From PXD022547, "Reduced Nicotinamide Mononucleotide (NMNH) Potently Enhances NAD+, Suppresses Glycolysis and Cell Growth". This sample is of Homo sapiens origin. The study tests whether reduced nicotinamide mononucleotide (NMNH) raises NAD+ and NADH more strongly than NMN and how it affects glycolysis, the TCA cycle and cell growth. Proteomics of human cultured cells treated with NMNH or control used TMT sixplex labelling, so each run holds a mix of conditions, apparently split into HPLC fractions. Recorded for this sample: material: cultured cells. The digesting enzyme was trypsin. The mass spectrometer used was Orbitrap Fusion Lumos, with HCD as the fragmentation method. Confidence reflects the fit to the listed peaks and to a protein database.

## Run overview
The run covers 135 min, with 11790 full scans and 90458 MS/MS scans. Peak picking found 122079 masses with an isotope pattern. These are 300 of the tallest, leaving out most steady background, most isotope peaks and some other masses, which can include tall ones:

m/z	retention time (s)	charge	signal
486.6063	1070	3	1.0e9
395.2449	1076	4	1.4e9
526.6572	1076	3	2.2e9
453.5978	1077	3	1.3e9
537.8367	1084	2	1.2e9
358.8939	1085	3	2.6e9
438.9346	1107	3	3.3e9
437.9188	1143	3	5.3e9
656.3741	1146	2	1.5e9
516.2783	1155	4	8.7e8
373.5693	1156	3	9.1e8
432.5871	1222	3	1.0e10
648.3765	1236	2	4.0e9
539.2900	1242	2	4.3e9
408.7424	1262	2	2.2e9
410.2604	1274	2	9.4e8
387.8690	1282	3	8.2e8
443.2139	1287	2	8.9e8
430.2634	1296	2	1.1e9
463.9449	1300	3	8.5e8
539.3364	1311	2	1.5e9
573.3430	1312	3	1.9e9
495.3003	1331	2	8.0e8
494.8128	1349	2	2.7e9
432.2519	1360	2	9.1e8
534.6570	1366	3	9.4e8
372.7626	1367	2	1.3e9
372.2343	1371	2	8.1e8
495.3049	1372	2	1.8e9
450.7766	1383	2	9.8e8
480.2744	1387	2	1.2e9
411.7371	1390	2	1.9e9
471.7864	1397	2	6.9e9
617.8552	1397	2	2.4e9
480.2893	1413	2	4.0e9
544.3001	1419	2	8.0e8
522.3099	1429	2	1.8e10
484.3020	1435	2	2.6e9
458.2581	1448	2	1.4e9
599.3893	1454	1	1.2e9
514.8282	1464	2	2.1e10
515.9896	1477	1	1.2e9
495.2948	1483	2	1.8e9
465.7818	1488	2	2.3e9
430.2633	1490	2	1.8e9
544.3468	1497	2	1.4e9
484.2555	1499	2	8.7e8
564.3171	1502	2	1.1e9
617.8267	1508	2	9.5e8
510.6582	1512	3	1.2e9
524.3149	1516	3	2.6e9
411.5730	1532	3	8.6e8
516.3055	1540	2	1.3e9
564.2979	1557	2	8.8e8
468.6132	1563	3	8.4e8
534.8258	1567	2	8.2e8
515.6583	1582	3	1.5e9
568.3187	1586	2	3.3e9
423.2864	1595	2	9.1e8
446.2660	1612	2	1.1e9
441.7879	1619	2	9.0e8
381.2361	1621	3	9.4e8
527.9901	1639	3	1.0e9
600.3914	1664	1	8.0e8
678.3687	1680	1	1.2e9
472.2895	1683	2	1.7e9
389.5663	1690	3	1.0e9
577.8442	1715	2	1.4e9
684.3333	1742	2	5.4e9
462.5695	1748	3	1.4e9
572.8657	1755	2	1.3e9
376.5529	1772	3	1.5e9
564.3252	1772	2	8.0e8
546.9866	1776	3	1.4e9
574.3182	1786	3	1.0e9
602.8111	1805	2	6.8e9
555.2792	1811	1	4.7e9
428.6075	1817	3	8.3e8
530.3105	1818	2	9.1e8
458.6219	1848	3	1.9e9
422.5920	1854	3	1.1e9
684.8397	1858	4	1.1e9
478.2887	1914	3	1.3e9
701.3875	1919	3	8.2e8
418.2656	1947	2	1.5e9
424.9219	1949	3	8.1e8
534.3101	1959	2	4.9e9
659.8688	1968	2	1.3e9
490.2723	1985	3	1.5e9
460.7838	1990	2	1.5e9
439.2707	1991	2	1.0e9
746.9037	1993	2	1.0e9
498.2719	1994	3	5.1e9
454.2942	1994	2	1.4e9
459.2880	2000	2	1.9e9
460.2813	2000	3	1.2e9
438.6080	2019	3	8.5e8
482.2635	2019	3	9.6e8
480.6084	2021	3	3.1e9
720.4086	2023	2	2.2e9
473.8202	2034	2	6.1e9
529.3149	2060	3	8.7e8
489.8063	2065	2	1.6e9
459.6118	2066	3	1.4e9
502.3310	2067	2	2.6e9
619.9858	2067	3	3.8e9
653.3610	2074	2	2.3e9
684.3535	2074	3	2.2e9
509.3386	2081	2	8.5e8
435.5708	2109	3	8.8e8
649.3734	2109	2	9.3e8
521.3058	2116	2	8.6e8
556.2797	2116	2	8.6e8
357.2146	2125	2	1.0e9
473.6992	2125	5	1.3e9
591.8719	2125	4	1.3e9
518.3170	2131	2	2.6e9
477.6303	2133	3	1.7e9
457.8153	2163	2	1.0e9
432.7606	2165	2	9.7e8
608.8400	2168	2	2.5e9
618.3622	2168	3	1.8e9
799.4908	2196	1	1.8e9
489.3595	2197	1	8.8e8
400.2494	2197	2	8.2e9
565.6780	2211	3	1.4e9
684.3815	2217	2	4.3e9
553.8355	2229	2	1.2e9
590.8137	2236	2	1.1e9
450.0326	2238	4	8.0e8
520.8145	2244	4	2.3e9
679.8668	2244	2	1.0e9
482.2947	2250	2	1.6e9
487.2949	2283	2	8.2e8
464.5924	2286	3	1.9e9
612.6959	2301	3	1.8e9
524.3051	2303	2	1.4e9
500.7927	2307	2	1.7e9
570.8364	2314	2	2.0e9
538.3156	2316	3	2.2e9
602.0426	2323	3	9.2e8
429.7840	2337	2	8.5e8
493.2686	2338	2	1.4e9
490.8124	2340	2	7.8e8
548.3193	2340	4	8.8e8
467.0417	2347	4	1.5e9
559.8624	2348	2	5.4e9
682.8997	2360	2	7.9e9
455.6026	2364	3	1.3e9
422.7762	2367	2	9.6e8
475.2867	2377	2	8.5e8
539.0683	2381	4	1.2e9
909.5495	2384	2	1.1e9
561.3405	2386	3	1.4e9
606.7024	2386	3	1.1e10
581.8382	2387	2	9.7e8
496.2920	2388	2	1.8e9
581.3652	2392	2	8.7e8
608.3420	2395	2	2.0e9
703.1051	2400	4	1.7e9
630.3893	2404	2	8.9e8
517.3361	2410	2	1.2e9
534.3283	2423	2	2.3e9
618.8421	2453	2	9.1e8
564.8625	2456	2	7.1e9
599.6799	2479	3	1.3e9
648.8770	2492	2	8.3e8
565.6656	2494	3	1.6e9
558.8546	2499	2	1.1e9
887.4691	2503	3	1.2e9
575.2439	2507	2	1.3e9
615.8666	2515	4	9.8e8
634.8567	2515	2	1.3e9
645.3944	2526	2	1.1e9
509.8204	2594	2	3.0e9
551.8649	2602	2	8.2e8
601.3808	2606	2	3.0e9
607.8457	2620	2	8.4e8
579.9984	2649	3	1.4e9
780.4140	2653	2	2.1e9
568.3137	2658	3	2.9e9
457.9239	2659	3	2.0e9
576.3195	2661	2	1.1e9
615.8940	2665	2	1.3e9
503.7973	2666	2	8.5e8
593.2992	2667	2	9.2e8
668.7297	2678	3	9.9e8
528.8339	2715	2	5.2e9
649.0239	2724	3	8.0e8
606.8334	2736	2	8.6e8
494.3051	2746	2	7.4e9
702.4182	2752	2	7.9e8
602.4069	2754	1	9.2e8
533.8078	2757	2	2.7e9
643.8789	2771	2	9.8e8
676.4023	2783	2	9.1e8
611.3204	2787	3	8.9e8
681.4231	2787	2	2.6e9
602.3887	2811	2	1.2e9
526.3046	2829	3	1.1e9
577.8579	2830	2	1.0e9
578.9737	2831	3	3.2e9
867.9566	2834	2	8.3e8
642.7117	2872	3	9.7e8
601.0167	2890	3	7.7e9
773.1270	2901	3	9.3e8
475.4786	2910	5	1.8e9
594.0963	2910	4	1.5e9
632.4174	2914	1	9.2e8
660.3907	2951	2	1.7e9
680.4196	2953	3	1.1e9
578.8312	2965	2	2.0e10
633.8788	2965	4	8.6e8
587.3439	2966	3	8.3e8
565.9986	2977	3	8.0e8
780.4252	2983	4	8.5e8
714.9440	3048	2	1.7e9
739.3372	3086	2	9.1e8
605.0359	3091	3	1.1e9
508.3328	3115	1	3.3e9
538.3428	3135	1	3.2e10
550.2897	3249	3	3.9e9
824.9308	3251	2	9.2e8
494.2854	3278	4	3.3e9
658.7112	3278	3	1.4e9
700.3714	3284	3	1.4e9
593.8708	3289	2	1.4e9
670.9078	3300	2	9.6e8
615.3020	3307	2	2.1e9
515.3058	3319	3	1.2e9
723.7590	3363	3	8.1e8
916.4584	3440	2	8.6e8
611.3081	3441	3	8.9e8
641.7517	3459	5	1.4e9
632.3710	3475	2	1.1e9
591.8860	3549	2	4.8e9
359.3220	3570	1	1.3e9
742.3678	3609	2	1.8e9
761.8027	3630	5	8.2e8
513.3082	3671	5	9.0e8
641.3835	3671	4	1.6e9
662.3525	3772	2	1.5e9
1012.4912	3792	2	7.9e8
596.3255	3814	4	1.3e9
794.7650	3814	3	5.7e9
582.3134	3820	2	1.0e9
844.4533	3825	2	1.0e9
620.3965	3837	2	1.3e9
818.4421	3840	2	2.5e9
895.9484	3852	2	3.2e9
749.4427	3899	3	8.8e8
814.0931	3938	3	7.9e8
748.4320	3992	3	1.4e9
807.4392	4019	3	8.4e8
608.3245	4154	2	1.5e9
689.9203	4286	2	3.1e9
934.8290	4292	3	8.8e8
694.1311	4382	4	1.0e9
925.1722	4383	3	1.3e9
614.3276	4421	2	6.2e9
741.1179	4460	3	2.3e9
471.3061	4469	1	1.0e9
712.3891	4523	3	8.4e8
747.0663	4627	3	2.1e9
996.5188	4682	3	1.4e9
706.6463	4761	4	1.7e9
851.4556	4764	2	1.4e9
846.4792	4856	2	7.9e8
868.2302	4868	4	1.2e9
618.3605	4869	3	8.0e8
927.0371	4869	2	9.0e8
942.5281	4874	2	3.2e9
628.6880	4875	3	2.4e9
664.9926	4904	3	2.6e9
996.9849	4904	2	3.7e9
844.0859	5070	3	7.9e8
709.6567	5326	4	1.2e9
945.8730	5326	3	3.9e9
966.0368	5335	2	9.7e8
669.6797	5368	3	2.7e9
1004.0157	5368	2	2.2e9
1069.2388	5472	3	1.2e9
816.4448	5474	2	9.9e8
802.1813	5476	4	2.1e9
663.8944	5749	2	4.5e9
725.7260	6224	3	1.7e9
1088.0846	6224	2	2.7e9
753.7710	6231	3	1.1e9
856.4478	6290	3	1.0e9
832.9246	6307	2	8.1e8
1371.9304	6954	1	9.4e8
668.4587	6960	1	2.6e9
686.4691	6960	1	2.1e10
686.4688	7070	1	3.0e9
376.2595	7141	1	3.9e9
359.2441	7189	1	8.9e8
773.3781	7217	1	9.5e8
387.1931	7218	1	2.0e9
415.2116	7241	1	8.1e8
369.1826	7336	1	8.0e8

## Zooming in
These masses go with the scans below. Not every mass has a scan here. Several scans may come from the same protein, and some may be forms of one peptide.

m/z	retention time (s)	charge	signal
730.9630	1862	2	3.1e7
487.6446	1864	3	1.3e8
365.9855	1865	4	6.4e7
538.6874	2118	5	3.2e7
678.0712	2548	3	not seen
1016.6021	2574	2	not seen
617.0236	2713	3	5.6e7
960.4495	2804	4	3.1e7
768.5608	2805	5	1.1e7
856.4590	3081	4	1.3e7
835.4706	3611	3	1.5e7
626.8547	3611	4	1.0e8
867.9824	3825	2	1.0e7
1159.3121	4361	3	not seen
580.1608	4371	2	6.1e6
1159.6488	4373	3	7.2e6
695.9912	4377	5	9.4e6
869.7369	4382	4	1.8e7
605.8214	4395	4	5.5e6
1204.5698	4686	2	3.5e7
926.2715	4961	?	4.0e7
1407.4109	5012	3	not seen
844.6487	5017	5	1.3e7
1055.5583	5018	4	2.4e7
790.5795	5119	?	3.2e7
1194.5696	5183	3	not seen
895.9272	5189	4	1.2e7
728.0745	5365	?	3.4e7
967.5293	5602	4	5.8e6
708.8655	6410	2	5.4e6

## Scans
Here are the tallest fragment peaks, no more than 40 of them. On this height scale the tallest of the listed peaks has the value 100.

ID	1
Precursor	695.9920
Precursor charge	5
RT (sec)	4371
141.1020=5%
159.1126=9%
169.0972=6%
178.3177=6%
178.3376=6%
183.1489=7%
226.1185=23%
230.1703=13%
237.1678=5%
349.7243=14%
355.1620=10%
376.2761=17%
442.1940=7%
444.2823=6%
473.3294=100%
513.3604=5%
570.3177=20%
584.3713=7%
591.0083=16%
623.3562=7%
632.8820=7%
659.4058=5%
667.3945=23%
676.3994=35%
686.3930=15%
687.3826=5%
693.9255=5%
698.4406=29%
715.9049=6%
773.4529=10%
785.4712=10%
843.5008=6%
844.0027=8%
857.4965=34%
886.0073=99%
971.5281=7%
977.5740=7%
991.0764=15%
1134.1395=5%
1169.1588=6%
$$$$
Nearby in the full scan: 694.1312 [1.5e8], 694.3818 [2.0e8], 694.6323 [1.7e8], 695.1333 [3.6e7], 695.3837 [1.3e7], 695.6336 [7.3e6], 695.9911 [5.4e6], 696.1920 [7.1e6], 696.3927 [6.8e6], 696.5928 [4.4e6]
Peptide: [+229.1629]-GLLAQGLRPESPPPAGPLLN[+0.9840]GAPAGESPQPK[+229.1629] (85%); alternatively another sequence or form (15%)
Protein: Protein Niban 2 (NIBAN2, Q96TA1)
Annotated peaks: [(141.1020, "PA-CO internal"), (169.0972, "PA internal"), (226.1185, "PQ internal"), (230.1703, "tag ion"), (237.1678, "y2++"), (349.7243, "y4++"), (355.1620, "PAGE internal"), (376.2761, "y1"), (442.1940, "ESPQ internal"), (473.3294, "y2"), (513.3604, "b3"), (570.3177, "y9++"), (632.8820, "b10++"), (667.3945, "b11-H2O++"), (676.3994, "b11++"), (698.4406, "y4"), (773.4529, "b13++"), (785.4712, "y5"), (857.4965, "b15++"), (886.0073, "b16++"), (971.5281, "y7"), (991.0764, "b18++"), (1169.1588, "b22++")]

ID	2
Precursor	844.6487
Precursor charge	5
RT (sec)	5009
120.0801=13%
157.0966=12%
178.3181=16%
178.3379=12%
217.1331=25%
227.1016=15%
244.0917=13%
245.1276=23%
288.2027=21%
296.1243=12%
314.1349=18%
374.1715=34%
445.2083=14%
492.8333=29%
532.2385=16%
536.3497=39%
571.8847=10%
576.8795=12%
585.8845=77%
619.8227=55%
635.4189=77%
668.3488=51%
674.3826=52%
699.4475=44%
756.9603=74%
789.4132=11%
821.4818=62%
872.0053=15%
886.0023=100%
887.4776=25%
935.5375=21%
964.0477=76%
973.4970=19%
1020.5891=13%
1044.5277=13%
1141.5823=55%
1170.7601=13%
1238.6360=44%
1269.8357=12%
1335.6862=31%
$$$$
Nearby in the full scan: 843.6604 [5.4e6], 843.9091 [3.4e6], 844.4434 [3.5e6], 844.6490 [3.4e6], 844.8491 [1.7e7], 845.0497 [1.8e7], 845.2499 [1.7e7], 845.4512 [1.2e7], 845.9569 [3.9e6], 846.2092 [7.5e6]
Peptide: [+229.1629]-AK[+229.1629]QVVSVVQDEEVGLPFEASPESPPPASPDGVTEIR (99%)
Protein: Protein Niban 2 (NIBAN2, Q96TA1)
Annotated peaks: [(120.0801, "immonium F"), (157.0966, "VG internal"), (217.1331, "PF-CO internal"), (227.1016, "PE internal"), (244.0917, "QD internal"), (245.1276, "PF internal"), (288.2027, "y2"), (296.1243, "SPE-H2O internal"), (314.1349, "SPE internal"), (374.1715, "PFE internal"), (445.2083, "PFEA internal"), (492.8333, "b5++"), (532.2385, "PFEAS internal"), (536.3497, "b6++"), (576.8795, "b7-H2O++"), (585.8845, "b7++"), (619.8227, "y12++"), (635.4189, "b8++"), (668.3488, "y13++"), (674.3826, "y6"), (699.4475, "b9++"), (756.9603, "b10++"), (789.4132, "y7"), (821.4818, "b11++"), (886.0023, "b12++"), (935.5375, "b13++"), (964.0477, "b14++"), (973.4970, "y9"), (1020.5891, "b15++"), (1044.5277, "y10"), (1141.5823, "y11"), (1170.7601, "b7"), (1238.6360, "y12"), (1269.8357, "b8"), (1335.6862, "y13")]

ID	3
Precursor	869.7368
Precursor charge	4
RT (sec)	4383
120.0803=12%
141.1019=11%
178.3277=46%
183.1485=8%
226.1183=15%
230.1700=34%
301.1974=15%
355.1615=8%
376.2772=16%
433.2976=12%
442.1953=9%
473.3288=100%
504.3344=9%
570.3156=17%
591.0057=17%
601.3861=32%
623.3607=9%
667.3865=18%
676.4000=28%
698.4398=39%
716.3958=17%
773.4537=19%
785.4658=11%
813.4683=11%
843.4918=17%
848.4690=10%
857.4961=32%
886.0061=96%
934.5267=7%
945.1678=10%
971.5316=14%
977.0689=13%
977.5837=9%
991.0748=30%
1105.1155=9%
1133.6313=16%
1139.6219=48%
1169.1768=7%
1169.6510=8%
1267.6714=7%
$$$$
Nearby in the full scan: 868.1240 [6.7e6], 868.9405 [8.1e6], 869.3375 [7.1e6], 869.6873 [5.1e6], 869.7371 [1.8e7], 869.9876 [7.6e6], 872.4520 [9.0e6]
The same neutral mass as scan 1, in a different charge state and at about the same time. Recurring here: that scan's b18++, b22++, y1, y2, y4, y5, y7 and y9++.
Peptide: [+229.1629]-GLLAQGLRPESPPPAGPLLN[+0.9840]GAPAGESPQPK[+229.1629] (95%)
Protein: Protein Niban 2 (NIBAN2, Q96TA1)
Annotated peaks: [(226.1183, "PQ internal"), (230.1700, "tag ion"), (301.1974, "y3++"), (355.1615, "PAGE internal"), (376.2772, "y1"), (442.1953, "ESPQ internal"), (473.3288, "y2"), (570.3156, "y9++"), (601.3861, "y3"), (667.3865, "b11-H2O++"), (676.4000, "b11++"), (698.4398, "y4"), (773.4537, "b13++"), (785.4658, "y5"), (813.4683, "b14-NH3++"), (857.4961, "b15++"), (886.0061, "b16++"), (934.5267, "b17++"), (971.5316, "y7"), (991.0748, "b18++"), (1105.1155, "b20++"), (1133.6313, "b21++"), (1139.6219, "y9"), (1169.1768, "b22++"), (1267.6714, "y11")]

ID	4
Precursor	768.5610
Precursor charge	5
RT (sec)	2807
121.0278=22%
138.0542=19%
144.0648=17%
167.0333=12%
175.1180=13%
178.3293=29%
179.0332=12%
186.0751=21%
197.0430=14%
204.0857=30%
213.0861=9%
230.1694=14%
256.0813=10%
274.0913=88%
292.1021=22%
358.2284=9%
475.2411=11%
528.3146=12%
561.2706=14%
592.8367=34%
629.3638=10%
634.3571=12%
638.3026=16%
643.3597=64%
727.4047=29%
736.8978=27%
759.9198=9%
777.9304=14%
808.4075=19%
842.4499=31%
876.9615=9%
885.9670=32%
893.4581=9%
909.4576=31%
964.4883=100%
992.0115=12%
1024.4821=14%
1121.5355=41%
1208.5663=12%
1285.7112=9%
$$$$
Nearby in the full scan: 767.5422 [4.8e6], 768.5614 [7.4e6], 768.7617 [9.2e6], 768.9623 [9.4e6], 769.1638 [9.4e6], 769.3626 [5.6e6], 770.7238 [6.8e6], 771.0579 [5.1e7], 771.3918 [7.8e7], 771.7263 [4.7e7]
Peptide: [+229.1629]-GAPNK[+229.1629]EETPATESPDTGLYYHR plus O-linked sugar of composition HexNAc1Hex1NeuAc2 (+947.323 Da), site not determined (90%)
Protein: Nucleobindin-1 (NUCB1, Q02818)
Annotated peaks: [(138.0542, "HexNAc fragment"), (144.0648, "HexNAc fragment"), (175.1180, "y1"), (186.0751, "HexNAc-H2O"), (204.0857, "HexNAc"), (213.0861, "PD internal"), (230.1694, "tag ion"), (274.0913, "NeuAc-H2O"), (292.1021, "NeuAc"), (358.2284, "b2"), (475.2411, "y3"), (528.3146, "b6++"), (561.2706, "y9++"), (592.8367, "b7++"), (634.3571, "b8-H2O++"), (638.3026, "y4"), (643.3597, "b8++"), (727.4047, "b10++"), (777.9304, "b11++"), (808.4075, "y6"), (842.4499, "b12++"), (876.9615, "b13-H2O++"), (885.9670, "b13++"), (909.4576, "y7"), (964.4883, "Y0+++"), (992.0115, "b15++"), (1024.4821, "y8"), (1121.5355, "y9"), (1208.5663, "y10"), (1285.7112, "b8")]

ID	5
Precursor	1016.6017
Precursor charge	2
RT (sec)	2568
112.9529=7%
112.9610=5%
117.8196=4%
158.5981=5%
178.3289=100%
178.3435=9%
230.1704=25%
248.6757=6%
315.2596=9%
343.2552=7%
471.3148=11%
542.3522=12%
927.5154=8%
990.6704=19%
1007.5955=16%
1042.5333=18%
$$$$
Peptide: [+229.1629]-LQAANAEDIK[+229.1629]SGK[+229.1629] (90%)
Protein: Nucleobindin-1 (NUCB1, Q02818)
Annotated peaks: [(230.1704, "tag ion"), (315.2596, "a1"), (343.2552, "b1"), (471.3148, "b2"), (542.3522, "b3"), (927.5154, "b7"), (990.6704, "y5"), (1007.5955, "precursor-H2O++"), (1042.5333, "b8")]

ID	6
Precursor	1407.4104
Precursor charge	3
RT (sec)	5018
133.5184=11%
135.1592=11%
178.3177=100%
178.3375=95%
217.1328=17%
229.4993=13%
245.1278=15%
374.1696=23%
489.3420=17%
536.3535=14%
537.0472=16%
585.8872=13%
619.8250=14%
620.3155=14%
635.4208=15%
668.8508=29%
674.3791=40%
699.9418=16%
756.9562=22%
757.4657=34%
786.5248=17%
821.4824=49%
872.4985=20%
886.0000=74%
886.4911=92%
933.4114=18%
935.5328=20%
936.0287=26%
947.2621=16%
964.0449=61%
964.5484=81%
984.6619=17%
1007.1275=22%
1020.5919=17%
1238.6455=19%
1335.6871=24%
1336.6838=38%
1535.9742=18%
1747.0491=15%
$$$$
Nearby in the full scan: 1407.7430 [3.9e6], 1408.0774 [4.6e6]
Peptide: [+229.1629]-AK[+229.1629]QVVSVVQDEEVGLPFEASPESPPPASPDGVTEIR with an M+1 precursor (90%)
Protein: Protein Niban 2 (NIBAN2, Q96TA1)
Annotated peaks: [(374.1696, "PFE internal"), (536.3535, "b6++"), (585.8872, "b7++"), (619.8250, "y12++"), (635.4208, "b8++"), (674.3791, "y6"), (756.9562, "b10++"), (786.5248, "b3"), (821.4824, "b11++"), (886.0000, "b12++"), (935.5328, "b13++"), (936.0287, "b13++ M+1"), (964.0449, "b14++"), (964.5484, "b14++ M+1"), (984.6619, "b5"), (1020.5919, "b15++"), (1238.6455, "y12"), (1335.6871, "y13"), (1336.6838, "y13 M+1")]

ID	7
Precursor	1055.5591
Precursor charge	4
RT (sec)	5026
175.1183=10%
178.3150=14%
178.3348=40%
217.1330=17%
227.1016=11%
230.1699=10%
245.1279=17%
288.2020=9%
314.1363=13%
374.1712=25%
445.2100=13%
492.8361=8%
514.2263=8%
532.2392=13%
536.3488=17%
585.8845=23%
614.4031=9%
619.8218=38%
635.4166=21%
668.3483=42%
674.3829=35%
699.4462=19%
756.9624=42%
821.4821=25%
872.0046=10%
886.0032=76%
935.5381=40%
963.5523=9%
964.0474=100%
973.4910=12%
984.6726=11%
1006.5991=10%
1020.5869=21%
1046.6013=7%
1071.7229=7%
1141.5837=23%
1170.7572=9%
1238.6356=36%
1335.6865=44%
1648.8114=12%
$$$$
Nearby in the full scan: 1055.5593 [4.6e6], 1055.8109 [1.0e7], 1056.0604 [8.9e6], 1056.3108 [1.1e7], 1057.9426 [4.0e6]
Same neutral mass as scan 2, in a different charge state and at about the same time. The peaks in common include scan 2's y2, y6, y9, y11, y12, y12++, y13 and y13++.
Peptide: [+229.1629]-AK[+229.1629]QVVSVVQDEEVGLPFEASPESPPPASPDGVTEIR (99%)
Protein: Protein Niban 2 (NIBAN2, Q96TA1)
Annotated peaks: [(175.1183, "y1"), (217.1330, "PF-CO internal"), (227.1016, "PE internal"), (230.1699, "tag ion"), (245.1279, "PF internal"), (288.2020, "y2"), (314.1363, "SPE internal"), (374.1712, "PFE internal"), (445.2100, "PFEA internal"), (492.8361, "b5++"), (532.2392, "PFEAS internal"), (536.3488, "b6++"), (585.8845, "b7++"), (619.8218, "y12++"), (635.4166, "b8++"), (668.3483, "y13++"), (674.3829, "y6"), (699.4462, "b9++"), (756.9624, "b10++"), (821.4821, "b11++"), (886.0032, "b12++"), (935.5381, "b13++"), (964.0474, "b14++"), (973.4910, "y9"), (1020.5869, "b15++"), (1141.5837, "y11"), (1170.7572, "b7"), (1238.6356, "y12"), (1335.6865, "y13"), (1648.8114, "y16")]

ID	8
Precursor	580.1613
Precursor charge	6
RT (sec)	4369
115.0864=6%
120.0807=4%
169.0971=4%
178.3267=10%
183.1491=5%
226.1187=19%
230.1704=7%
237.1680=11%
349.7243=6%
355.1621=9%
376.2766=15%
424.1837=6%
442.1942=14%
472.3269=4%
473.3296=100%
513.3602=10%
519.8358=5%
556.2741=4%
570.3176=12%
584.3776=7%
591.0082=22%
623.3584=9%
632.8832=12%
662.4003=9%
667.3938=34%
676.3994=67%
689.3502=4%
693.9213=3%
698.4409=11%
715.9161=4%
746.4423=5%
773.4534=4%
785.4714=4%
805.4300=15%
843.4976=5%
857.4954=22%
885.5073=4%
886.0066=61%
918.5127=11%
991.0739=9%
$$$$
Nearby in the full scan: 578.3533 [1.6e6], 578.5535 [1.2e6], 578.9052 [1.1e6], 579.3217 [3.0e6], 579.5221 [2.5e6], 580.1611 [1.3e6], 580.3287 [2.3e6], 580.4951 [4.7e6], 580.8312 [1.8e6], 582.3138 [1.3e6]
The same neutral mass as scan 1, at another charge and at about the same time. Recurring here: scan 1's b18++, y1, y2, y2++, y4, y4++, y5 and y9++.
Peptide: [+229.1629]-GLLAQGLRPESPPPAGPLLN[+0.9840]GAPAGESPQPK[+229.1629] (90%)
Protein: Protein Niban 2 (NIBAN2, Q96TA1)
Annotated peaks: [(169.0971, "PA internal"), (226.1187, "PQ internal"), (230.1704, "tag ion"), (237.1680, "y2++"), (349.7243, "y4++"), (355.1621, "PAGE internal"), (376.2766, "y1"), (442.1942, "ESPQ internal"), (473.3296, "y2"), (513.3602, "b3"), (519.8358, "b8++"), (570.3176, "y9++"), (632.8832, "b10++"), (667.3938, "b11-H2O++"), (676.3994, "b11++"), (698.4409, "y4"), (715.9161, "b12-H2O++"), (773.4534, "b13++"), (785.4714, "y5"), (857.4954, "b15++"), (886.0066, "b16++"), (991.0739, "b18++")]

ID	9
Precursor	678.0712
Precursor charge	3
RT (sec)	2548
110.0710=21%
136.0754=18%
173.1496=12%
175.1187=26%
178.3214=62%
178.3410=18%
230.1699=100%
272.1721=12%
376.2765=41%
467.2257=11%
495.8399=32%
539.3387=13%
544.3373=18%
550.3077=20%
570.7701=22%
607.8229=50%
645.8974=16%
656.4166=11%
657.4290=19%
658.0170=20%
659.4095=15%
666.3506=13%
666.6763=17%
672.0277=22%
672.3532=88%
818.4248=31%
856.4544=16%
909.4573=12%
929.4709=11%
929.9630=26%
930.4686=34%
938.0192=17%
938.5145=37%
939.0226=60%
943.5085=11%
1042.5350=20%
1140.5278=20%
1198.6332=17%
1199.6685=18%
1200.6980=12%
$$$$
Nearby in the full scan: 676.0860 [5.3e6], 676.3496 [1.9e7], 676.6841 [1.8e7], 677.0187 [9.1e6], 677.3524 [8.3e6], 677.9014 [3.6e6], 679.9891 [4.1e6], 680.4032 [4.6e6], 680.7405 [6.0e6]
Peptide: [+229.1629]-LQAANAEDIK[+229.1629]SGK[+229.1629] (60%); alternatively another sequence or form (40%)
Protein: Nucleobindin-1 (NUCB1, Q02818), if the peptide is right
Annotated peaks: [(230.1699, "tag ion"), (376.2765, "y1"), (495.8399, "y5++"), (544.3373, "y6-H2O++"), (1042.5350, "b8")]

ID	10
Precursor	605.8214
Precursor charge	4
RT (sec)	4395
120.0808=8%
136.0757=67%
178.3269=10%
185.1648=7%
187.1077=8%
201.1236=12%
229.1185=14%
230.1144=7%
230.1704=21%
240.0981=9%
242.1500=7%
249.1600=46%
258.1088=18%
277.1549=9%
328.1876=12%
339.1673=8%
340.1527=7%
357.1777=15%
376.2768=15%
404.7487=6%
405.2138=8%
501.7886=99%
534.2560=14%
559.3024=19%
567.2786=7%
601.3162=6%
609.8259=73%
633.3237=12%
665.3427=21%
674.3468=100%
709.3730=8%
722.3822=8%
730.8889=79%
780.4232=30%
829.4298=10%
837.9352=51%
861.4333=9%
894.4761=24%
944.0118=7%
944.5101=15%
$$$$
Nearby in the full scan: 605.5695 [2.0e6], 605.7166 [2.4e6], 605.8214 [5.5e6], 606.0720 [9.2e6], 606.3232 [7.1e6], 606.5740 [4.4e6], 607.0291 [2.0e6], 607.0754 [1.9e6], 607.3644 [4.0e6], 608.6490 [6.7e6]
Peptide: YLQEVIDVLETDGHFREK[+229.1629] (99%)
Protein: Nucleobindin-1 (NUCB1, Q02818)
Annotated peaks: [(120.0808, "immonium F"), (136.0757, "immonium Y"), (201.1236, "EV-CO internal"), (229.1185, "EV internal"), (230.1144, "QE-CO internal"), (230.1704, "tag ion"), (240.0981, "QE-H2O internal"), (242.1500, "LQ internal"), (249.1600, "a2"), (258.1088, "QE internal"), (277.1549, "b2"), (328.1876, "VID internal"), (339.1673, "QEV-H2O internal"), (357.1777, "QEV internal"), (376.2768, "y1"), (404.7487, "y4++"), (405.2138, "b3"), (501.7886, "y6++"), (534.2560, "b4"), (559.3024, "y7++"), (601.3162, "precursor-H2O++++"), (609.8259, "y8++"), (633.3237, "b5"), (665.3427, "y9-H2O++"), (674.3468, "y9++"), (722.3822, "y10-NH3++"), (730.8889, "y10++"), (780.4232, "y11++"), (829.4298, "y12-NH3++"), (837.9352, "y12++"), (861.4333, "b7"), (894.4761, "y13++"), (944.0118, "y14++"), (944.5101, "y14++ M+1")]

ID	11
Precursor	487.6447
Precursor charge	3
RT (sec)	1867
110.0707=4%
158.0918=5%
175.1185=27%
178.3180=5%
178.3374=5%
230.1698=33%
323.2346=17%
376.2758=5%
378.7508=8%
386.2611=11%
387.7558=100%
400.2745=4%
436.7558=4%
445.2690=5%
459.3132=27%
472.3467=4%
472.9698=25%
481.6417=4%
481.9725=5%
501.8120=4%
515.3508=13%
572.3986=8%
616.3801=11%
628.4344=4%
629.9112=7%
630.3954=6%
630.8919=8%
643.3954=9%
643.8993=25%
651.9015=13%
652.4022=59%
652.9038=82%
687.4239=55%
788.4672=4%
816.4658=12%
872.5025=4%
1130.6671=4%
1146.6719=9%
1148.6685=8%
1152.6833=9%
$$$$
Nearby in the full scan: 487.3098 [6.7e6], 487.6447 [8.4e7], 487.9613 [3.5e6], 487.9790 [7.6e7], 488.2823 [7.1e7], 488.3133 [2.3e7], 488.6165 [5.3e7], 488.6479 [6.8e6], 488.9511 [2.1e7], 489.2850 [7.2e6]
Peptide: TK[+229.1629]LDELK[+229.1629]R (99%)
Protein: Nucleobindin-1 (NUCB1, Q02818) (or a close relative)
Annotated peaks: [(158.0918, "y1-NH3"), (175.1185, "y1"), (230.1698, "tag ion"), (323.2346, "y3++"), (378.7508, "y4-H2O++"), (387.7558, "y4++"), (436.7558, "y5-NH3++"), (445.2690, "y5++"), (459.3132, "b2"), (481.6417, "precursor-H2O+++"), (481.9725, "precursor-NH3+++"), (501.8120, "y6++"), (515.3508, "y2-NH3"), (572.3986, "b3"), (628.4344, "y3-NH3"), (687.4239, "b4"), (788.4672, "a5"), (816.4658, "b5"), (872.5025, "y5-NH3")]

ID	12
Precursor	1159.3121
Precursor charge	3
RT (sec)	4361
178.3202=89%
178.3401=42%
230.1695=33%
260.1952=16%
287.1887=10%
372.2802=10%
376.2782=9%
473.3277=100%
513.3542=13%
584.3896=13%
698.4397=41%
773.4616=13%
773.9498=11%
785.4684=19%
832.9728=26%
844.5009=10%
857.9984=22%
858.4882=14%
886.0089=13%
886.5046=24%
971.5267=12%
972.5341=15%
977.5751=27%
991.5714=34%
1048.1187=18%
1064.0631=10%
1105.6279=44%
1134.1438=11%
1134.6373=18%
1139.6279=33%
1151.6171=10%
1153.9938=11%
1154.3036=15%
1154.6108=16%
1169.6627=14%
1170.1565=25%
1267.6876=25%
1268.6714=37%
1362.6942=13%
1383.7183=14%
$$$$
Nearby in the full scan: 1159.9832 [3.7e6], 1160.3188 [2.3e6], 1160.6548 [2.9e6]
Same neutral mass as scan 3, at another charge and at about the same time. A modification may sit on another residue here, which would move the fragments between the two sites. Shared peaks include that scan's y1, y2, y4, y5, y7, y9 and y11.
Peptide: [+229.1629]-GLLAQ[+0.9840]GLRPESPPPAGPLLNGAPAGESPQPK[+229.1629] (70%); alternatively [+229.1629]-GLLAQGLRPESPPPAGPLLN[+0.9840]GAPAGESPQPK[+229.1629] (10%); alternatively another sequence or form (20%)
Protein: Protein Niban 2 (NIBAN2, Q96TA1), if the peptide is right
Annotated peaks for the leading candidate: [(230.1695, "tag ion"), (287.1887, "b1"), (372.2802, "a2"), (376.2782, "y1"), (473.3277, "y2"), (513.3542, "b3"), (584.3896, "b4"), (698.4397, "y4"), (773.9498, "b13++"), (785.4684, "y5"), (857.9984, "b15++"), (886.5046, "b16++"), (971.5267, "y7"), (972.5341, "y7 M+1"), (991.5714, "b18++"), (1048.1187, "b19++"), (1139.6279, "y9"), (1267.6876, "y11")]

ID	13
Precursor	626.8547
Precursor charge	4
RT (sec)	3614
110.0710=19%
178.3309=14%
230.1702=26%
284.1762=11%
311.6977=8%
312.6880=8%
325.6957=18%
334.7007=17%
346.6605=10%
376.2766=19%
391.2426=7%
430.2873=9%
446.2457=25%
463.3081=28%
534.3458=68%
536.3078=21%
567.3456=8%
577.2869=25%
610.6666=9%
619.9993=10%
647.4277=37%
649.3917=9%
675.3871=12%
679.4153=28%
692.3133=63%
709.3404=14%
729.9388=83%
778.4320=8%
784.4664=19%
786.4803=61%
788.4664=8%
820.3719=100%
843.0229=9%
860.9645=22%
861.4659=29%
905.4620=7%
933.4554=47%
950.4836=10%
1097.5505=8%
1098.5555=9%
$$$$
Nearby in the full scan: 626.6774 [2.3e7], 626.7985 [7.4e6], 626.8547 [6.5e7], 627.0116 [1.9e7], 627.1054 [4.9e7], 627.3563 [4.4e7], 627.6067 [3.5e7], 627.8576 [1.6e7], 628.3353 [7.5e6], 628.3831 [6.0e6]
Peptide: [+229.1629]-TDMDQIITSK[+229.1629]EHLASK[+229.1629] (99%)
Protein: Protein Niban 2 (NIBAN2, Q96TA1)
Annotated peaks: [(110.0710, "immonium H"), (230.1702, "tag ion"), (376.2766, "y1"), (446.2457, "b2"), (463.3081, "y2"), (534.3458, "y3"), (577.2869, "b3"), (619.9993, "b12+++"), (647.4277, "y4"), (675.3871, "TSK[+229.1629]E internal"), (679.4153, "y8++"), (692.3133, "b4"), (729.9388, "y9++"), (786.4803, "y10++"), (820.3719, "b5"), (843.0229, "y11++"), (860.9645, "b11++"), (861.4659, "b11++ M+1"), (905.4620, "a6"), (933.4554, "b6")]

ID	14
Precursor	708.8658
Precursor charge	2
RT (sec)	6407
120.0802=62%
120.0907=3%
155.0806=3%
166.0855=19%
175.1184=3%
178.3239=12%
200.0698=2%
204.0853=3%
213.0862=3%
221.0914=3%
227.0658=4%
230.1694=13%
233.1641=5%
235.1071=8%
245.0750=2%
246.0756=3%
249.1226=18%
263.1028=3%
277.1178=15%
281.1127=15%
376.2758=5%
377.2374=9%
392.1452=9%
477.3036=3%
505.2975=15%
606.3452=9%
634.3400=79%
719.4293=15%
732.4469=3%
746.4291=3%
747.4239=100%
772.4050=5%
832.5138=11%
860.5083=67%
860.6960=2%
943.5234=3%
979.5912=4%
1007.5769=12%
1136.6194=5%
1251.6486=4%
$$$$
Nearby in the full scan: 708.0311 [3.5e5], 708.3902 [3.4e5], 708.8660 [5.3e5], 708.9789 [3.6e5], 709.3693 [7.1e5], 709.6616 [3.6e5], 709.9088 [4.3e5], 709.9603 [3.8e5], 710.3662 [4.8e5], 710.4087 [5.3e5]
Peptide: [+229.1629]-FQELIFEDF (99%)
Protein: Protein Niban 2 (NIBAN2, Q96TA1)
Annotated peaks: [(120.0802, "immonium F"), (166.0855, "y1"), (227.0658, "ED-H2O internal"), (230.1694, "tag ion"), (245.0750, "ED internal"), (249.1226, "FE-CO internal"), (263.1028, "y2-H2O"), (277.1178, "FE internal"), (281.1127, "y2"), (377.2374, "b1"), (392.1452, "y3-H2O"), (477.3036, "a2"), (505.2975, "b2"), (606.3452, "a3"), (634.3400, "b3"), (719.4293, "a4"), (747.4239, "b4"), (832.5138, "a5"), (860.5083, "b5"), (1007.5769, "b6"), (1136.6194, "b7"), (1251.6486, "b8")]

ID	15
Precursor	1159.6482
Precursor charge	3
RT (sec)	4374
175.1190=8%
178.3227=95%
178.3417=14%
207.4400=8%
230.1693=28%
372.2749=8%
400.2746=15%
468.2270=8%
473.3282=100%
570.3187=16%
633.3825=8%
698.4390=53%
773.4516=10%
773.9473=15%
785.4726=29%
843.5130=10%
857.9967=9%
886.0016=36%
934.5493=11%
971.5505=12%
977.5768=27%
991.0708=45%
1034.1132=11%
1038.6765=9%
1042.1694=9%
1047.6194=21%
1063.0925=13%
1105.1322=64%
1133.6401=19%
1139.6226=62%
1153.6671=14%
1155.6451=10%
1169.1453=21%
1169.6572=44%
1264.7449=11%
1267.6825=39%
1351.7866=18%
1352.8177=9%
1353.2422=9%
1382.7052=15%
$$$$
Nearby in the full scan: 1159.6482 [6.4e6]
Peptide: [+229.1629]-GLLAQGLRPESPPPAGPLLN[+0.9840]GAPAGESPQPK[+229.1629] with an M+1 precursor (90%)
Protein: Protein Niban 2 (NIBAN2, Q96TA1)
Annotated peaks: [(230.1693, "tag ion"), (372.2749, "a2"), (400.2746, "b2"), (473.3282, "y2"), (570.3187, "y9++"), (698.4390, "y4"), (773.4516, "b13++"), (773.9473, "b13++ M+1"), (785.4726, "y5"), (886.0016, "b16++"), (934.5493, "b17++"), (971.5505, "y7"), (991.0708, "b18++"), (1038.6765, "b8"), (1047.6194, "b19++"), (1063.0925, "y20++"), (1105.1322, "b20++"), (1133.6401, "b21++"), (1139.6226, "y9"), (1169.1453, "b22++"), (1169.6572, "b22++ M+1"), (1264.7449, "b10"), (1267.6825, "y11"), (1351.7866, "b11"), (1382.7052, "y12")]

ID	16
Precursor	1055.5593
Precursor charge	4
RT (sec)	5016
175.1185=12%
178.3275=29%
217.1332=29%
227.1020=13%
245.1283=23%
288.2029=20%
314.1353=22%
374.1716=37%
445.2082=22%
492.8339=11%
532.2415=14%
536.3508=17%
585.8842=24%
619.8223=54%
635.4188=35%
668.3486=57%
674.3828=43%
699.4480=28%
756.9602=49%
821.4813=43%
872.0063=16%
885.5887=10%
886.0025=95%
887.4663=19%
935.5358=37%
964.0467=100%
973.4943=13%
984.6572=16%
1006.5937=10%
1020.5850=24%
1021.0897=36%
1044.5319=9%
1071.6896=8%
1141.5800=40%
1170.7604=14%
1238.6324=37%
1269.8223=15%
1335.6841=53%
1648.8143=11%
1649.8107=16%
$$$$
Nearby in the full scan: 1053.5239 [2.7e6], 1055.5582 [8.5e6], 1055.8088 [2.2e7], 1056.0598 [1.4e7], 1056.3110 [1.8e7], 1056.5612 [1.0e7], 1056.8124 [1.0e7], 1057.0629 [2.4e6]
The same precursor as scan 7 and at about the same time. The peaks in common include scan 7's y6, y9, y11, y12, y12++, y13, y13++ and y16.
Peptide: [+229.1629]-AK[+229.1629]QVVSVVQDEEVGLPFEASPESPPPASPDGVTEIR (99%)
Protein: Protein Niban 2 (NIBAN2, Q96TA1)
Annotated peaks: [(175.1185, "y1"), (217.1332, "PF-CO internal"), (227.1020, "PE internal"), (245.1283, "PF internal"), (288.2029, "y2"), (314.1353, "SPE internal"), (374.1716, "PFE internal"), (445.2082, "PFEA internal"), (492.8339, "b5++"), (532.2415, "PFEAS internal"), (536.3508, "b6++"), (585.8842, "b7++"), (619.8223, "y12++"), (635.4188, "b8++"), (668.3486, "y13++"), (674.3828, "y6"), (699.4480, "b9++"), (756.9602, "b10++"), (821.4813, "b11++"), (885.5887, "b4"), (886.0025, "b12++"), (935.5358, "b13++"), (964.0467, "b14++"), (973.4943, "y9"), (984.6572, "b5"), (1020.5850, "b15++"), (1021.0897, "b15++ M+1"), (1044.5319, "y10"), (1071.6896, "b6"), (1141.5800, "y11"), (1170.7604, "b7"), (1238.6324, "y12"), (1269.8223, "b8"), (1335.6841, "y13"), (1648.8143, "y16"), (1649.8107, "y16 M+1")]

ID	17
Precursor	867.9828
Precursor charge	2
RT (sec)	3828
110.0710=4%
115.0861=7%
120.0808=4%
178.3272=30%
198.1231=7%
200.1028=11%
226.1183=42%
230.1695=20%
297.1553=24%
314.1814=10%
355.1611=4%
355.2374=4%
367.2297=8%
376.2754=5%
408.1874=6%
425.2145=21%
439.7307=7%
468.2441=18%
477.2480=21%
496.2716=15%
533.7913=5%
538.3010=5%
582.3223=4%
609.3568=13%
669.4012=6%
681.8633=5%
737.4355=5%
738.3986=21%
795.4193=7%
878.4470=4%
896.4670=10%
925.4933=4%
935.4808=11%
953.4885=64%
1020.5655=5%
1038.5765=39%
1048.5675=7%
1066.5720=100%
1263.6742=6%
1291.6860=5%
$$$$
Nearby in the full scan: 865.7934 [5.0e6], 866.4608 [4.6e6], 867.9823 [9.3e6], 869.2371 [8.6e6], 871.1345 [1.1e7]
Peptide: [+229.1629]-HEIEGTGLPQAQLL (99%)
Protein: Protein Niban 2 (NIBAN2, Q96TA1)
Annotated peaks: [(110.0710, "immonium H"), (198.1231, "PQ-CO internal"), (200.1028, "QA internal"), (226.1183, "PQ internal"), (230.1695, "tag ion"), (297.1553, "PQA internal"), (367.2297, "b1"), (425.2145, "PQAQ internal"), (468.2441, "b7-H2O++"), (477.2480, "b7++"), (496.2716, "b2"), (533.7913, "b8++"), (538.3010, "PQAQL internal"), (582.3223, "b9++"), (609.3568, "b3"), (681.8633, "b11++"), (738.3986, "b4"), (795.4193, "b5"), (896.4670, "b6"), (925.4933, "a7"), (935.4808, "b7-H2O"), (953.4885, "b7"), (1038.5765, "a8"), (1048.5675, "b8-H2O"), (1066.5720, "b8"), (1291.6860, "b10")]

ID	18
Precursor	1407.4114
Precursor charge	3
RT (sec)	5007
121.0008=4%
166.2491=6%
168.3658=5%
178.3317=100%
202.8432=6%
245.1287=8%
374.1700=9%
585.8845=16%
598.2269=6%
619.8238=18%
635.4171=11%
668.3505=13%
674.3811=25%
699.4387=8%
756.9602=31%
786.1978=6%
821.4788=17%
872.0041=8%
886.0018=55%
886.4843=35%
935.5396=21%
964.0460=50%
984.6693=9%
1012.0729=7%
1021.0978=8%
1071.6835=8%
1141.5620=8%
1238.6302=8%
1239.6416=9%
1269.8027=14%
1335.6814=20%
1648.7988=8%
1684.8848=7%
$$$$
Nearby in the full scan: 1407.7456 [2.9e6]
Peptide: [+229.1629]-AK[+229.1629]QVVSVVQDEEVGLPFEASPESPPPASPDGVTEIR with an M+1 precursor (90%)
Protein: Protein Niban 2 (NIBAN2, Q96TA1)
Annotated peaks: [(245.1287, "PF internal"), (374.1700, "PFE internal"), (585.8845, "b7++"), (619.8238, "y12++"), (635.4171, "b8++"), (668.3505, "y13++"), (674.3811, "y6"), (699.4387, "b9++"), (756.9602, "b10++"), (821.4788, "b11++"), (886.0018, "b12++"), (935.5396, "b13++"), (964.0460, "b14++"), (984.6693, "b5"), (1012.0729, "b15-NH3++"), (1071.6835, "b6"), (1141.5620, "y11"), (1238.6302, "y12"), (1239.6416, "y12 M+1"), (1335.6814, "y13"), (1648.7988, "y16")]

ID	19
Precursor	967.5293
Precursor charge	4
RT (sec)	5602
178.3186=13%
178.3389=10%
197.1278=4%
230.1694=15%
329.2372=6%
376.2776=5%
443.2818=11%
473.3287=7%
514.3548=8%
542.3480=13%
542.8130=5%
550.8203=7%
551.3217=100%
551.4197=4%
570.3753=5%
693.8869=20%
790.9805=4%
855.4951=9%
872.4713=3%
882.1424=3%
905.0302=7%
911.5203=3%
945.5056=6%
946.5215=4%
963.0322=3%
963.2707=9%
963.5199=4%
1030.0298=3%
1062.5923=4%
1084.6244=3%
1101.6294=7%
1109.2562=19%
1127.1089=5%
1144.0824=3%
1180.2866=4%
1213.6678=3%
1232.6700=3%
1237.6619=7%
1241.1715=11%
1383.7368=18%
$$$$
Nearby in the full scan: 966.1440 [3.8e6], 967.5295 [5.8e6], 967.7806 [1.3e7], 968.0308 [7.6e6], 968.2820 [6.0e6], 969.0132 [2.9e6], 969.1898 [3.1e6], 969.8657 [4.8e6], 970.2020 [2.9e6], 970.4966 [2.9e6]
Peptide: [+229.1629]-VNVPGSQAQLK[+229.1629]EVWEELDGLDPNRFNPK[+229.1629] (99%)
Protein: Nucleobindin-1 (NUCB1, Q02818)
Annotated peaks: [(197.1278, "VP internal"), (230.1694, "tag ion"), (329.2372, "b1"), (376.2776, "y1"), (443.2818, "b2"), (473.3287, "y2"), (514.3548, "a3"), (542.3480, "b3"), (542.8130, "y7-NH3++"), (551.3217, "y7++"), (693.8869, "y10++"), (790.9805, "b11++"), (855.4951, "b12++"), (872.4713, "y13++"), (882.1424, "y18+++"), (905.0302, "b13++"), (911.5203, "b7"), (963.0322, "precursor-H2O++++"), (963.2707, "precursor-NH3++++"), (963.5199, "precursor-NH3++++ M+1"), (1030.0298, "y15++"), (1062.5923, "b15++"), (1084.6244, "y7-NH3"), (1101.6294, "y7"), (1109.2562, "y25+++"), (1127.1089, "b16++"), (1144.0824, "y17++"), (1180.2866, "y27+++"), (1232.6700, "b18-NH3++"), (1241.1715, "b18++"), (1383.7368, "b21++")]

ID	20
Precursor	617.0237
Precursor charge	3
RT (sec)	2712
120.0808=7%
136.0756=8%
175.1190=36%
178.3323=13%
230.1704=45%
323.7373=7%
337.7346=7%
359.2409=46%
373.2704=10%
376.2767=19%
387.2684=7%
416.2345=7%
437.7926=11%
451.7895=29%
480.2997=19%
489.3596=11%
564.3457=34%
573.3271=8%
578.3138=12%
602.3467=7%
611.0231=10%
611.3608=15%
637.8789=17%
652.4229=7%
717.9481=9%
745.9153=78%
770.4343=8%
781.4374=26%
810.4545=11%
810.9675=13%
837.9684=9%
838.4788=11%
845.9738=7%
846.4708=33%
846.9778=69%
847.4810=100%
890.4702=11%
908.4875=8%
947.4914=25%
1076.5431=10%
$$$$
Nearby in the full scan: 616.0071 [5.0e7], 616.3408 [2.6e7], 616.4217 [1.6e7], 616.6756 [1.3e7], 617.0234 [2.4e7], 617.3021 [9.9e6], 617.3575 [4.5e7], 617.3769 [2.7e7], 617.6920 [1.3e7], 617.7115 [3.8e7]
Peptide: [+229.1629]-SK[+229.1629]VEGPAFTDAIR (99%)
Protein: Protein Niban 2 (NIBAN2, Q96TA1)
Annotated peaks: [(120.0808, "immonium F"), (175.1190, "y1"), (230.1704, "tag ion"), (337.7346, "b2++"), (359.2409, "y3"), (387.2684, "b3++"), (451.7895, "b4++"), (480.2997, "b5++"), (564.3457, "b7++"), (611.0231, "precursor-H2O+++"), (611.3608, "precursor-H2O+++ M+1"), (637.8789, "b8++"), (745.9153, "b10++"), (781.4374, "b11++"), (837.9684, "b12++"), (890.4702, "y8"), (947.4914, "y9"), (1076.5431, "y10")]

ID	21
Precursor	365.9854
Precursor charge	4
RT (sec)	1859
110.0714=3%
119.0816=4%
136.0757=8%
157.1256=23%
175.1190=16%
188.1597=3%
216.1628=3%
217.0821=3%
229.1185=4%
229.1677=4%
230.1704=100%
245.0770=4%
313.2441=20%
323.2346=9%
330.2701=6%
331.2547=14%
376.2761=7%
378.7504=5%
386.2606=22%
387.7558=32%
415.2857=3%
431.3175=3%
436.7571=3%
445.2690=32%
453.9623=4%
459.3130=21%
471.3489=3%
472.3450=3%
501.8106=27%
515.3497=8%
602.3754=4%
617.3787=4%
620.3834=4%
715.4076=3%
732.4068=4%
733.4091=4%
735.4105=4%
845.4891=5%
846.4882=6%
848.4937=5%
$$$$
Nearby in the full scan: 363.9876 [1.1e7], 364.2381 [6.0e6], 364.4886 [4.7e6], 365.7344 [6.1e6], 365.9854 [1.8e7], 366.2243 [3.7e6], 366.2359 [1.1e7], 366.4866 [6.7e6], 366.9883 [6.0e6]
Same neutral mass as scan 11, in a different charge state and at about the same time. The peaks in common include that scan's b2, y1, y3++, y4++, y5++ and y6++.
Peptide: TK[+229.1629]LDELK[+229.1629]R (99%)
Protein: Nucleobindin-1 (NUCB1, Q02818) (or a close relative)
Annotated peaks: [(175.1190, "y1"), (230.1704, "tag ion"), (323.2346, "y3++"), (378.7504, "y4-H2O++"), (387.7558, "y4++"), (431.3175, "a2"), (436.7571, "y5-NH3++"), (445.2690, "y5++"), (453.9623, "y7+++"), (459.3130, "b2"), (501.8106, "y6++"), (515.3497, "y2-NH3")]

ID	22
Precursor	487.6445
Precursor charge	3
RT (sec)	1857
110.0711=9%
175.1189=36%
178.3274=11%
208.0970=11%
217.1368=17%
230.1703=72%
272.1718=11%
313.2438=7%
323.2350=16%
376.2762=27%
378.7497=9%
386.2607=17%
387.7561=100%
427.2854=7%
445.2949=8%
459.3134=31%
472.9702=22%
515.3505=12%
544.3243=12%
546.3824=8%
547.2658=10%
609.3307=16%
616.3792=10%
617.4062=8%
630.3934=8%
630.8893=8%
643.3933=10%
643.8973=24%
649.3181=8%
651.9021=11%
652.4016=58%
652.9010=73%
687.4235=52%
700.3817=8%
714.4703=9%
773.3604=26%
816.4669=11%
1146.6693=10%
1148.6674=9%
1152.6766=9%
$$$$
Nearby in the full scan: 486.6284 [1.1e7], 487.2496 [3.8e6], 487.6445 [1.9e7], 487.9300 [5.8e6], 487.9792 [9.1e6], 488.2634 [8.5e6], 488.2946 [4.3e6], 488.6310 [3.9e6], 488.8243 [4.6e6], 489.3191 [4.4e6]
The same precursor as scan 11 and at about the same time. The peaks in common include that scan's b2, b4, b5, y1, y3++ and y4++.
Peptide: TK[+229.1629]LDELK[+229.1629]R (95%)
Protein: Nucleobindin-1 (NUCB1, Q02818) (or a close relative)
Annotated peaks: [(175.1189, "y1"), (230.1703, "tag ion"), (323.2350, "y3++"), (378.7497, "y4-H2O++"), (387.7561, "y4++"), (459.3134, "b2"), (515.3505, "y2-NH3"), (687.4235, "b4"), (816.4669, "b5")]

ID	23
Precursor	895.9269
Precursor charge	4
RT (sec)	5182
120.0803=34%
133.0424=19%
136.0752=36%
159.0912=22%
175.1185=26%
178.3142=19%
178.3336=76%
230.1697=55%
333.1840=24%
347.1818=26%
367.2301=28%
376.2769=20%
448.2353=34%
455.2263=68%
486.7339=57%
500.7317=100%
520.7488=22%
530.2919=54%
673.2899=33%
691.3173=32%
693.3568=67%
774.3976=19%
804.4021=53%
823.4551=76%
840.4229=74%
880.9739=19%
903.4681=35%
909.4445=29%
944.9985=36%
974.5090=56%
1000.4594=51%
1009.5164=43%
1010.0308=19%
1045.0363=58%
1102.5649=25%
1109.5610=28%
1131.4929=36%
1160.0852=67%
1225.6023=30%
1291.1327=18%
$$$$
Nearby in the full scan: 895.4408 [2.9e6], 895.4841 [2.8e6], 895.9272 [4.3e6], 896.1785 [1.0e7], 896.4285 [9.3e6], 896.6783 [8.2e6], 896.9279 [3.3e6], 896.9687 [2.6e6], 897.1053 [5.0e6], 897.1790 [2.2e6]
Peptide: [+229.1629]-HYYFC[+57.0215]MMTEAEQDK[+229.1629]WQAVLQDC[+57.0215]IR (99%)
Protein: Protein Niban 2 (NIBAN2, Q96TA1)
Annotated peaks: [(120.0803, "immonium F"), (133.0424, "immonium C(cam)"), (136.0752, "immonium Y"), (159.0912, "immonium W"), (175.1185, "y1"), (230.1697, "tag ion"), (347.1818, "b3++"), (367.2301, "b1"), (448.2353, "y3"), (500.7317, "b5++"), (530.2919, "b2"), (673.2899, "b8-H2O++"), (691.3173, "y5"), (693.3568, "b3"), (804.4021, "y6"), (823.4551, "y11++"), (840.4229, "b4"), (880.9739, "y12++"), (903.4681, "y7"), (944.9985, "y13++"), (974.5090, "y8"), (1000.4594, "b5"), (1009.5164, "y14++"), (1045.0363, "y15++"), (1102.5649, "y9"), (1109.5610, "y16++"), (1131.4929, "b6"), (1160.0852, "y17++"), (1225.6023, "y18++"), (1291.1327, "y19++")]

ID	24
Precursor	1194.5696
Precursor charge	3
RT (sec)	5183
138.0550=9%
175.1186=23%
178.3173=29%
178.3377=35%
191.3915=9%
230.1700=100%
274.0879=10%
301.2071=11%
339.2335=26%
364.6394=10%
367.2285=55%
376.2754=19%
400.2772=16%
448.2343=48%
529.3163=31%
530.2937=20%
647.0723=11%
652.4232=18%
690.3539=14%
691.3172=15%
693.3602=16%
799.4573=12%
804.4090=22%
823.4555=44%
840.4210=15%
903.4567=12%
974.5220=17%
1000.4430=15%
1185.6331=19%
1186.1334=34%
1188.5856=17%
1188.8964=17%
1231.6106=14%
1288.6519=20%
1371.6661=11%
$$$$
Peptide: [+229.1629]-HYYFC[+57.0215]MMTEAEQDK[+229.1629]WQAVLQDC[+57.0215]IR with an M+1 precursor (99%)
Protein: Protein Niban 2 (NIBAN2, Q96TA1)
Annotated peaks: [(175.1186, "y1"), (230.1700, "tag ion"), (339.2335, "a1"), (367.2285, "b1"), (448.2343, "y3"), (530.2937, "b2"), (691.3172, "y5"), (693.3602, "b3"), (804.4090, "y6"), (823.4555, "y11++"), (840.4210, "b4"), (903.4567, "y7"), (974.5220, "y8"), (1000.4430, "b5"), (1288.6519, "y10")]

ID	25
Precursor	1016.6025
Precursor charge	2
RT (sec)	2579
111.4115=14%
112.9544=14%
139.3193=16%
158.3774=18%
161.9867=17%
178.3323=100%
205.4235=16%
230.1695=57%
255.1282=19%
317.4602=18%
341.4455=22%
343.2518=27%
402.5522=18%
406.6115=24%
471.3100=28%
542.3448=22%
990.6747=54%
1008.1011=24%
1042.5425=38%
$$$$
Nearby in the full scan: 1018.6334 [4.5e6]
Same precursor as scan 5 and at about the same time. Shared peaks include scan 5's b1, b2, b3, b8 and y5.
Peptide: [+229.1629]-LQAANAEDIK[+229.1629]SGK[+229.1629] (90%)
Protein: Nucleobindin-1 (NUCB1, Q02818)
Annotated peaks: [(230.1695, "tag ion"), (343.2518, "b1"), (471.3100, "b2"), (542.3448, "b3"), (990.6747, "y5"), (1008.1011, "precursor-NH3++"), (1042.5425, "b8")]

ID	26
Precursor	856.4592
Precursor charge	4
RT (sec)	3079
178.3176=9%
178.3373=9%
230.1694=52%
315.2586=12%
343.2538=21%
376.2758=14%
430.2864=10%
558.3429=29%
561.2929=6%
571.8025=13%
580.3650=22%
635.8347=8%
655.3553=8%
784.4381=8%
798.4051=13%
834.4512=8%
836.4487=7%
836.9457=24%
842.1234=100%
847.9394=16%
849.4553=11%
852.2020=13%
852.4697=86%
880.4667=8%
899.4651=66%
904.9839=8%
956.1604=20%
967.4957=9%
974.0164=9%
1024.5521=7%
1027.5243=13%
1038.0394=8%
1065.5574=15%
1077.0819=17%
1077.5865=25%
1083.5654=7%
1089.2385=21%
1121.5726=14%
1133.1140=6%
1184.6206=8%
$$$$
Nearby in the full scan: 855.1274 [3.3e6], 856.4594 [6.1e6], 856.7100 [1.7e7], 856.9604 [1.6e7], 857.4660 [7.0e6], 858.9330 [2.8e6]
Peptide: [+229.1629]-ISQPEDSRQPNNVIRQPLGPDGSQGFK[+229.1629] (99%)
Protein: SUZ RNA-binding domain-containing (SZRD1, Q7Z422)
Annotated peaks: [(230.1694, "tag ion"), (315.2586, "a1"), (343.2538, "b1"), (376.2758, "y1"), (430.2864, "b2"), (558.3429, "b3"), (561.2929, "y9++"), (571.8025, "b8++"), (580.3650, "y3"), (635.8347, "b9++"), (655.3553, "b15+++"), (784.4381, "b5"), (798.4051, "b12++"), (842.1234, "y21+++"), (847.9394, "b13++"), (852.2020, "precursor-NH3++++"), (852.4697, "y6"), (880.4667, "y22+++"), (899.4651, "b6"), (967.4957, "y7"), (974.0164, "b15-NH3++"), (1027.5243, "y26+++"), (1038.0394, "b16-NH3++"), (1077.0819, "y18++"), (1077.5865, "y18++ M+1"), (1121.5726, "y9")]

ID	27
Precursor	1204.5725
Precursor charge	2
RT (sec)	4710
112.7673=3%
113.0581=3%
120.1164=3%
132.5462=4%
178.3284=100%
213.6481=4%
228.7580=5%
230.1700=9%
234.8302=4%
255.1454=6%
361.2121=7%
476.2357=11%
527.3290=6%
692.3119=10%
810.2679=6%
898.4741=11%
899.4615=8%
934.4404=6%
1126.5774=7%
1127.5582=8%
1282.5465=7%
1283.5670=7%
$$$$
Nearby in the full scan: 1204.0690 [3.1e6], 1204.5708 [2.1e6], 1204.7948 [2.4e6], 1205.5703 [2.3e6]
Peptide: none found
Some peaks fit a peptide that may have been co-isolated: [+229.1629]-MDTDLETMDLDQGGEALAPR (2+), giving b2 476.2357, y5 527.3290, b4 692.3119, y9 898.4741, b6 934.4404, y11 1126.5774

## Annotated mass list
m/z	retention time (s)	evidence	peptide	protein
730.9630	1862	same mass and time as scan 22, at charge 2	TK[+229.1629]LDELK[+229.1629]R	NUCB1 (or a close relative)
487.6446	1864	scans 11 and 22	TK[+229.1629]LDELK[+229.1629]R	NUCB1 (or a close relative)
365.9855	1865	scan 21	TK[+229.1629]LDELK[+229.1629]R	NUCB1 (or a close relative)
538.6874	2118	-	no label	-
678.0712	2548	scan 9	[+229.1629]-LQAANAEDIK[+229.1629]SGK[+229.1629] (uncertain)	NUCB1, if the peptide is right
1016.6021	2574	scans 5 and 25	[+229.1629]-LQAANAEDIK[+229.1629]SGK[+229.1629]	NUCB1
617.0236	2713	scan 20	[+229.1629]-SK[+229.1629]VEGPAFTDAIR	NIBAN2
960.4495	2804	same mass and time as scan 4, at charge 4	[+229.1629]-GAPNK[+229.1629]EETPATESPDTGLYYHR + O-linked sugar of composition HexNAc1Hex1NeuAc2 (+947.323 Da) (site open)	NUCB1
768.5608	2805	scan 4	[+229.1629]-GAPNK[+229.1629]EETPATESPDTGLYYHR with O-linked sugar of composition HexNAc1Hex1NeuAc2 (+947.323 Da); the site is not settled	NUCB1
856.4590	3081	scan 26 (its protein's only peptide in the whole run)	[+229.1629]-ISQPEDSRQPNNVIRQPLGPDGSQGFK[+229.1629]	SZRD1 (rests on one peptide)
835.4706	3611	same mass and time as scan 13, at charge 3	[+229.1629]-TDMDQIITSK[+229.1629]EHLASK[+229.1629]	NIBAN2
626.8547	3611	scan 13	[+229.1629]-TDMDQIITSK[+229.1629]EHLASK[+229.1629]	NIBAN2
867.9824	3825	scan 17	[+229.1629]-HEIEGTGLPQAQLL	NIBAN2
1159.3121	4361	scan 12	[+229.1629]-GLLAQ[+0.9840]GLRPESPPPAGPLLNGAPAGESPQPK[+229.1629] (uncertain)	NIBAN2, if the peptide is right
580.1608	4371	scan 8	[+229.1629]-GLLAQGLRPESPPPAGPLLN[+0.9840]GAPAGESPQPK[+229.1629]	NIBAN2
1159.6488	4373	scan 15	[+229.1629]-GLLAQGLRPESPPPAGPLLN[+0.9840]GAPAGESPQPK[+229.1629] with an M+1 precursor	NIBAN2
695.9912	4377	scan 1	[+229.1629]-GLLAQGLRPESPPPAGPLLN[+0.9840]GAPAGESPQPK[+229.1629]	NIBAN2
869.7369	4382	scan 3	[+229.1629]-GLLAQGLRPESPPPAGPLLN[+0.9840]GAPAGESPQPK[+229.1629]	NIBAN2
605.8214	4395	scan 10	YLQEVIDVLETDGHFREK[+229.1629]	NUCB1
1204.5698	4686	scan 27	no label	-
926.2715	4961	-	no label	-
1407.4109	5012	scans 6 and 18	[+229.1629]-AK[+229.1629]QVVSVVQDEEVGLPFEASPESPPPASPDGVTEIR with an M+1 precursor	NIBAN2
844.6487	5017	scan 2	[+229.1629]-AK[+229.1629]QVVSVVQDEEVGLPFEASPESPPPASPDGVTEIR	NIBAN2
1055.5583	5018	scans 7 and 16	[+229.1629]-AK[+229.1629]QVVSVVQDEEVGLPFEASPESPPPASPDGVTEIR	NIBAN2
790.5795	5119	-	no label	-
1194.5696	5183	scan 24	[+229.1629]-HYYFC[+57.0215]MMTEAEQDK[+229.1629]WQAVLQDC[+57.0215]IR with an M+1 precursor	NIBAN2
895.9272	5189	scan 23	[+229.1629]-HYYFC[+57.0215]MMTEAEQDK[+229.1629]WQAVLQDC[+57.0215]IR	NIBAN2
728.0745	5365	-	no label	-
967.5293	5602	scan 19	[+229.1629]-VNVPGSQAQLK[+229.1629]EVWEELDGLDPNRFNPK[+229.1629]	NUCB1
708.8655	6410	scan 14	[+229.1629]-FQELIFEDF	NIBAN2

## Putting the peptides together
- Scans 1, 2, 3, 6, 7, 8, 13, 14, 15, 16, 17, 18, 20, 23 and 24: 7 peptides of Protein Niban 2 (NIBAN2, Q96TA1). These scans cover residues 46-59, 169-192, 202-214, 307-322, 519-527 and 619-685 of its 746 residues. Scan 12 may belong here too.
- Scans 4, 5, 10, 11, 19, 21, 22 and 25: 5 peptides of Nucleobindin-1 (NUCB1, Q02818). These scans cover residues 32-84, 98-105 and 219-246 of its 461 residues. 1 of the peptides could also come from a close relative. Scan 9 may belong here too.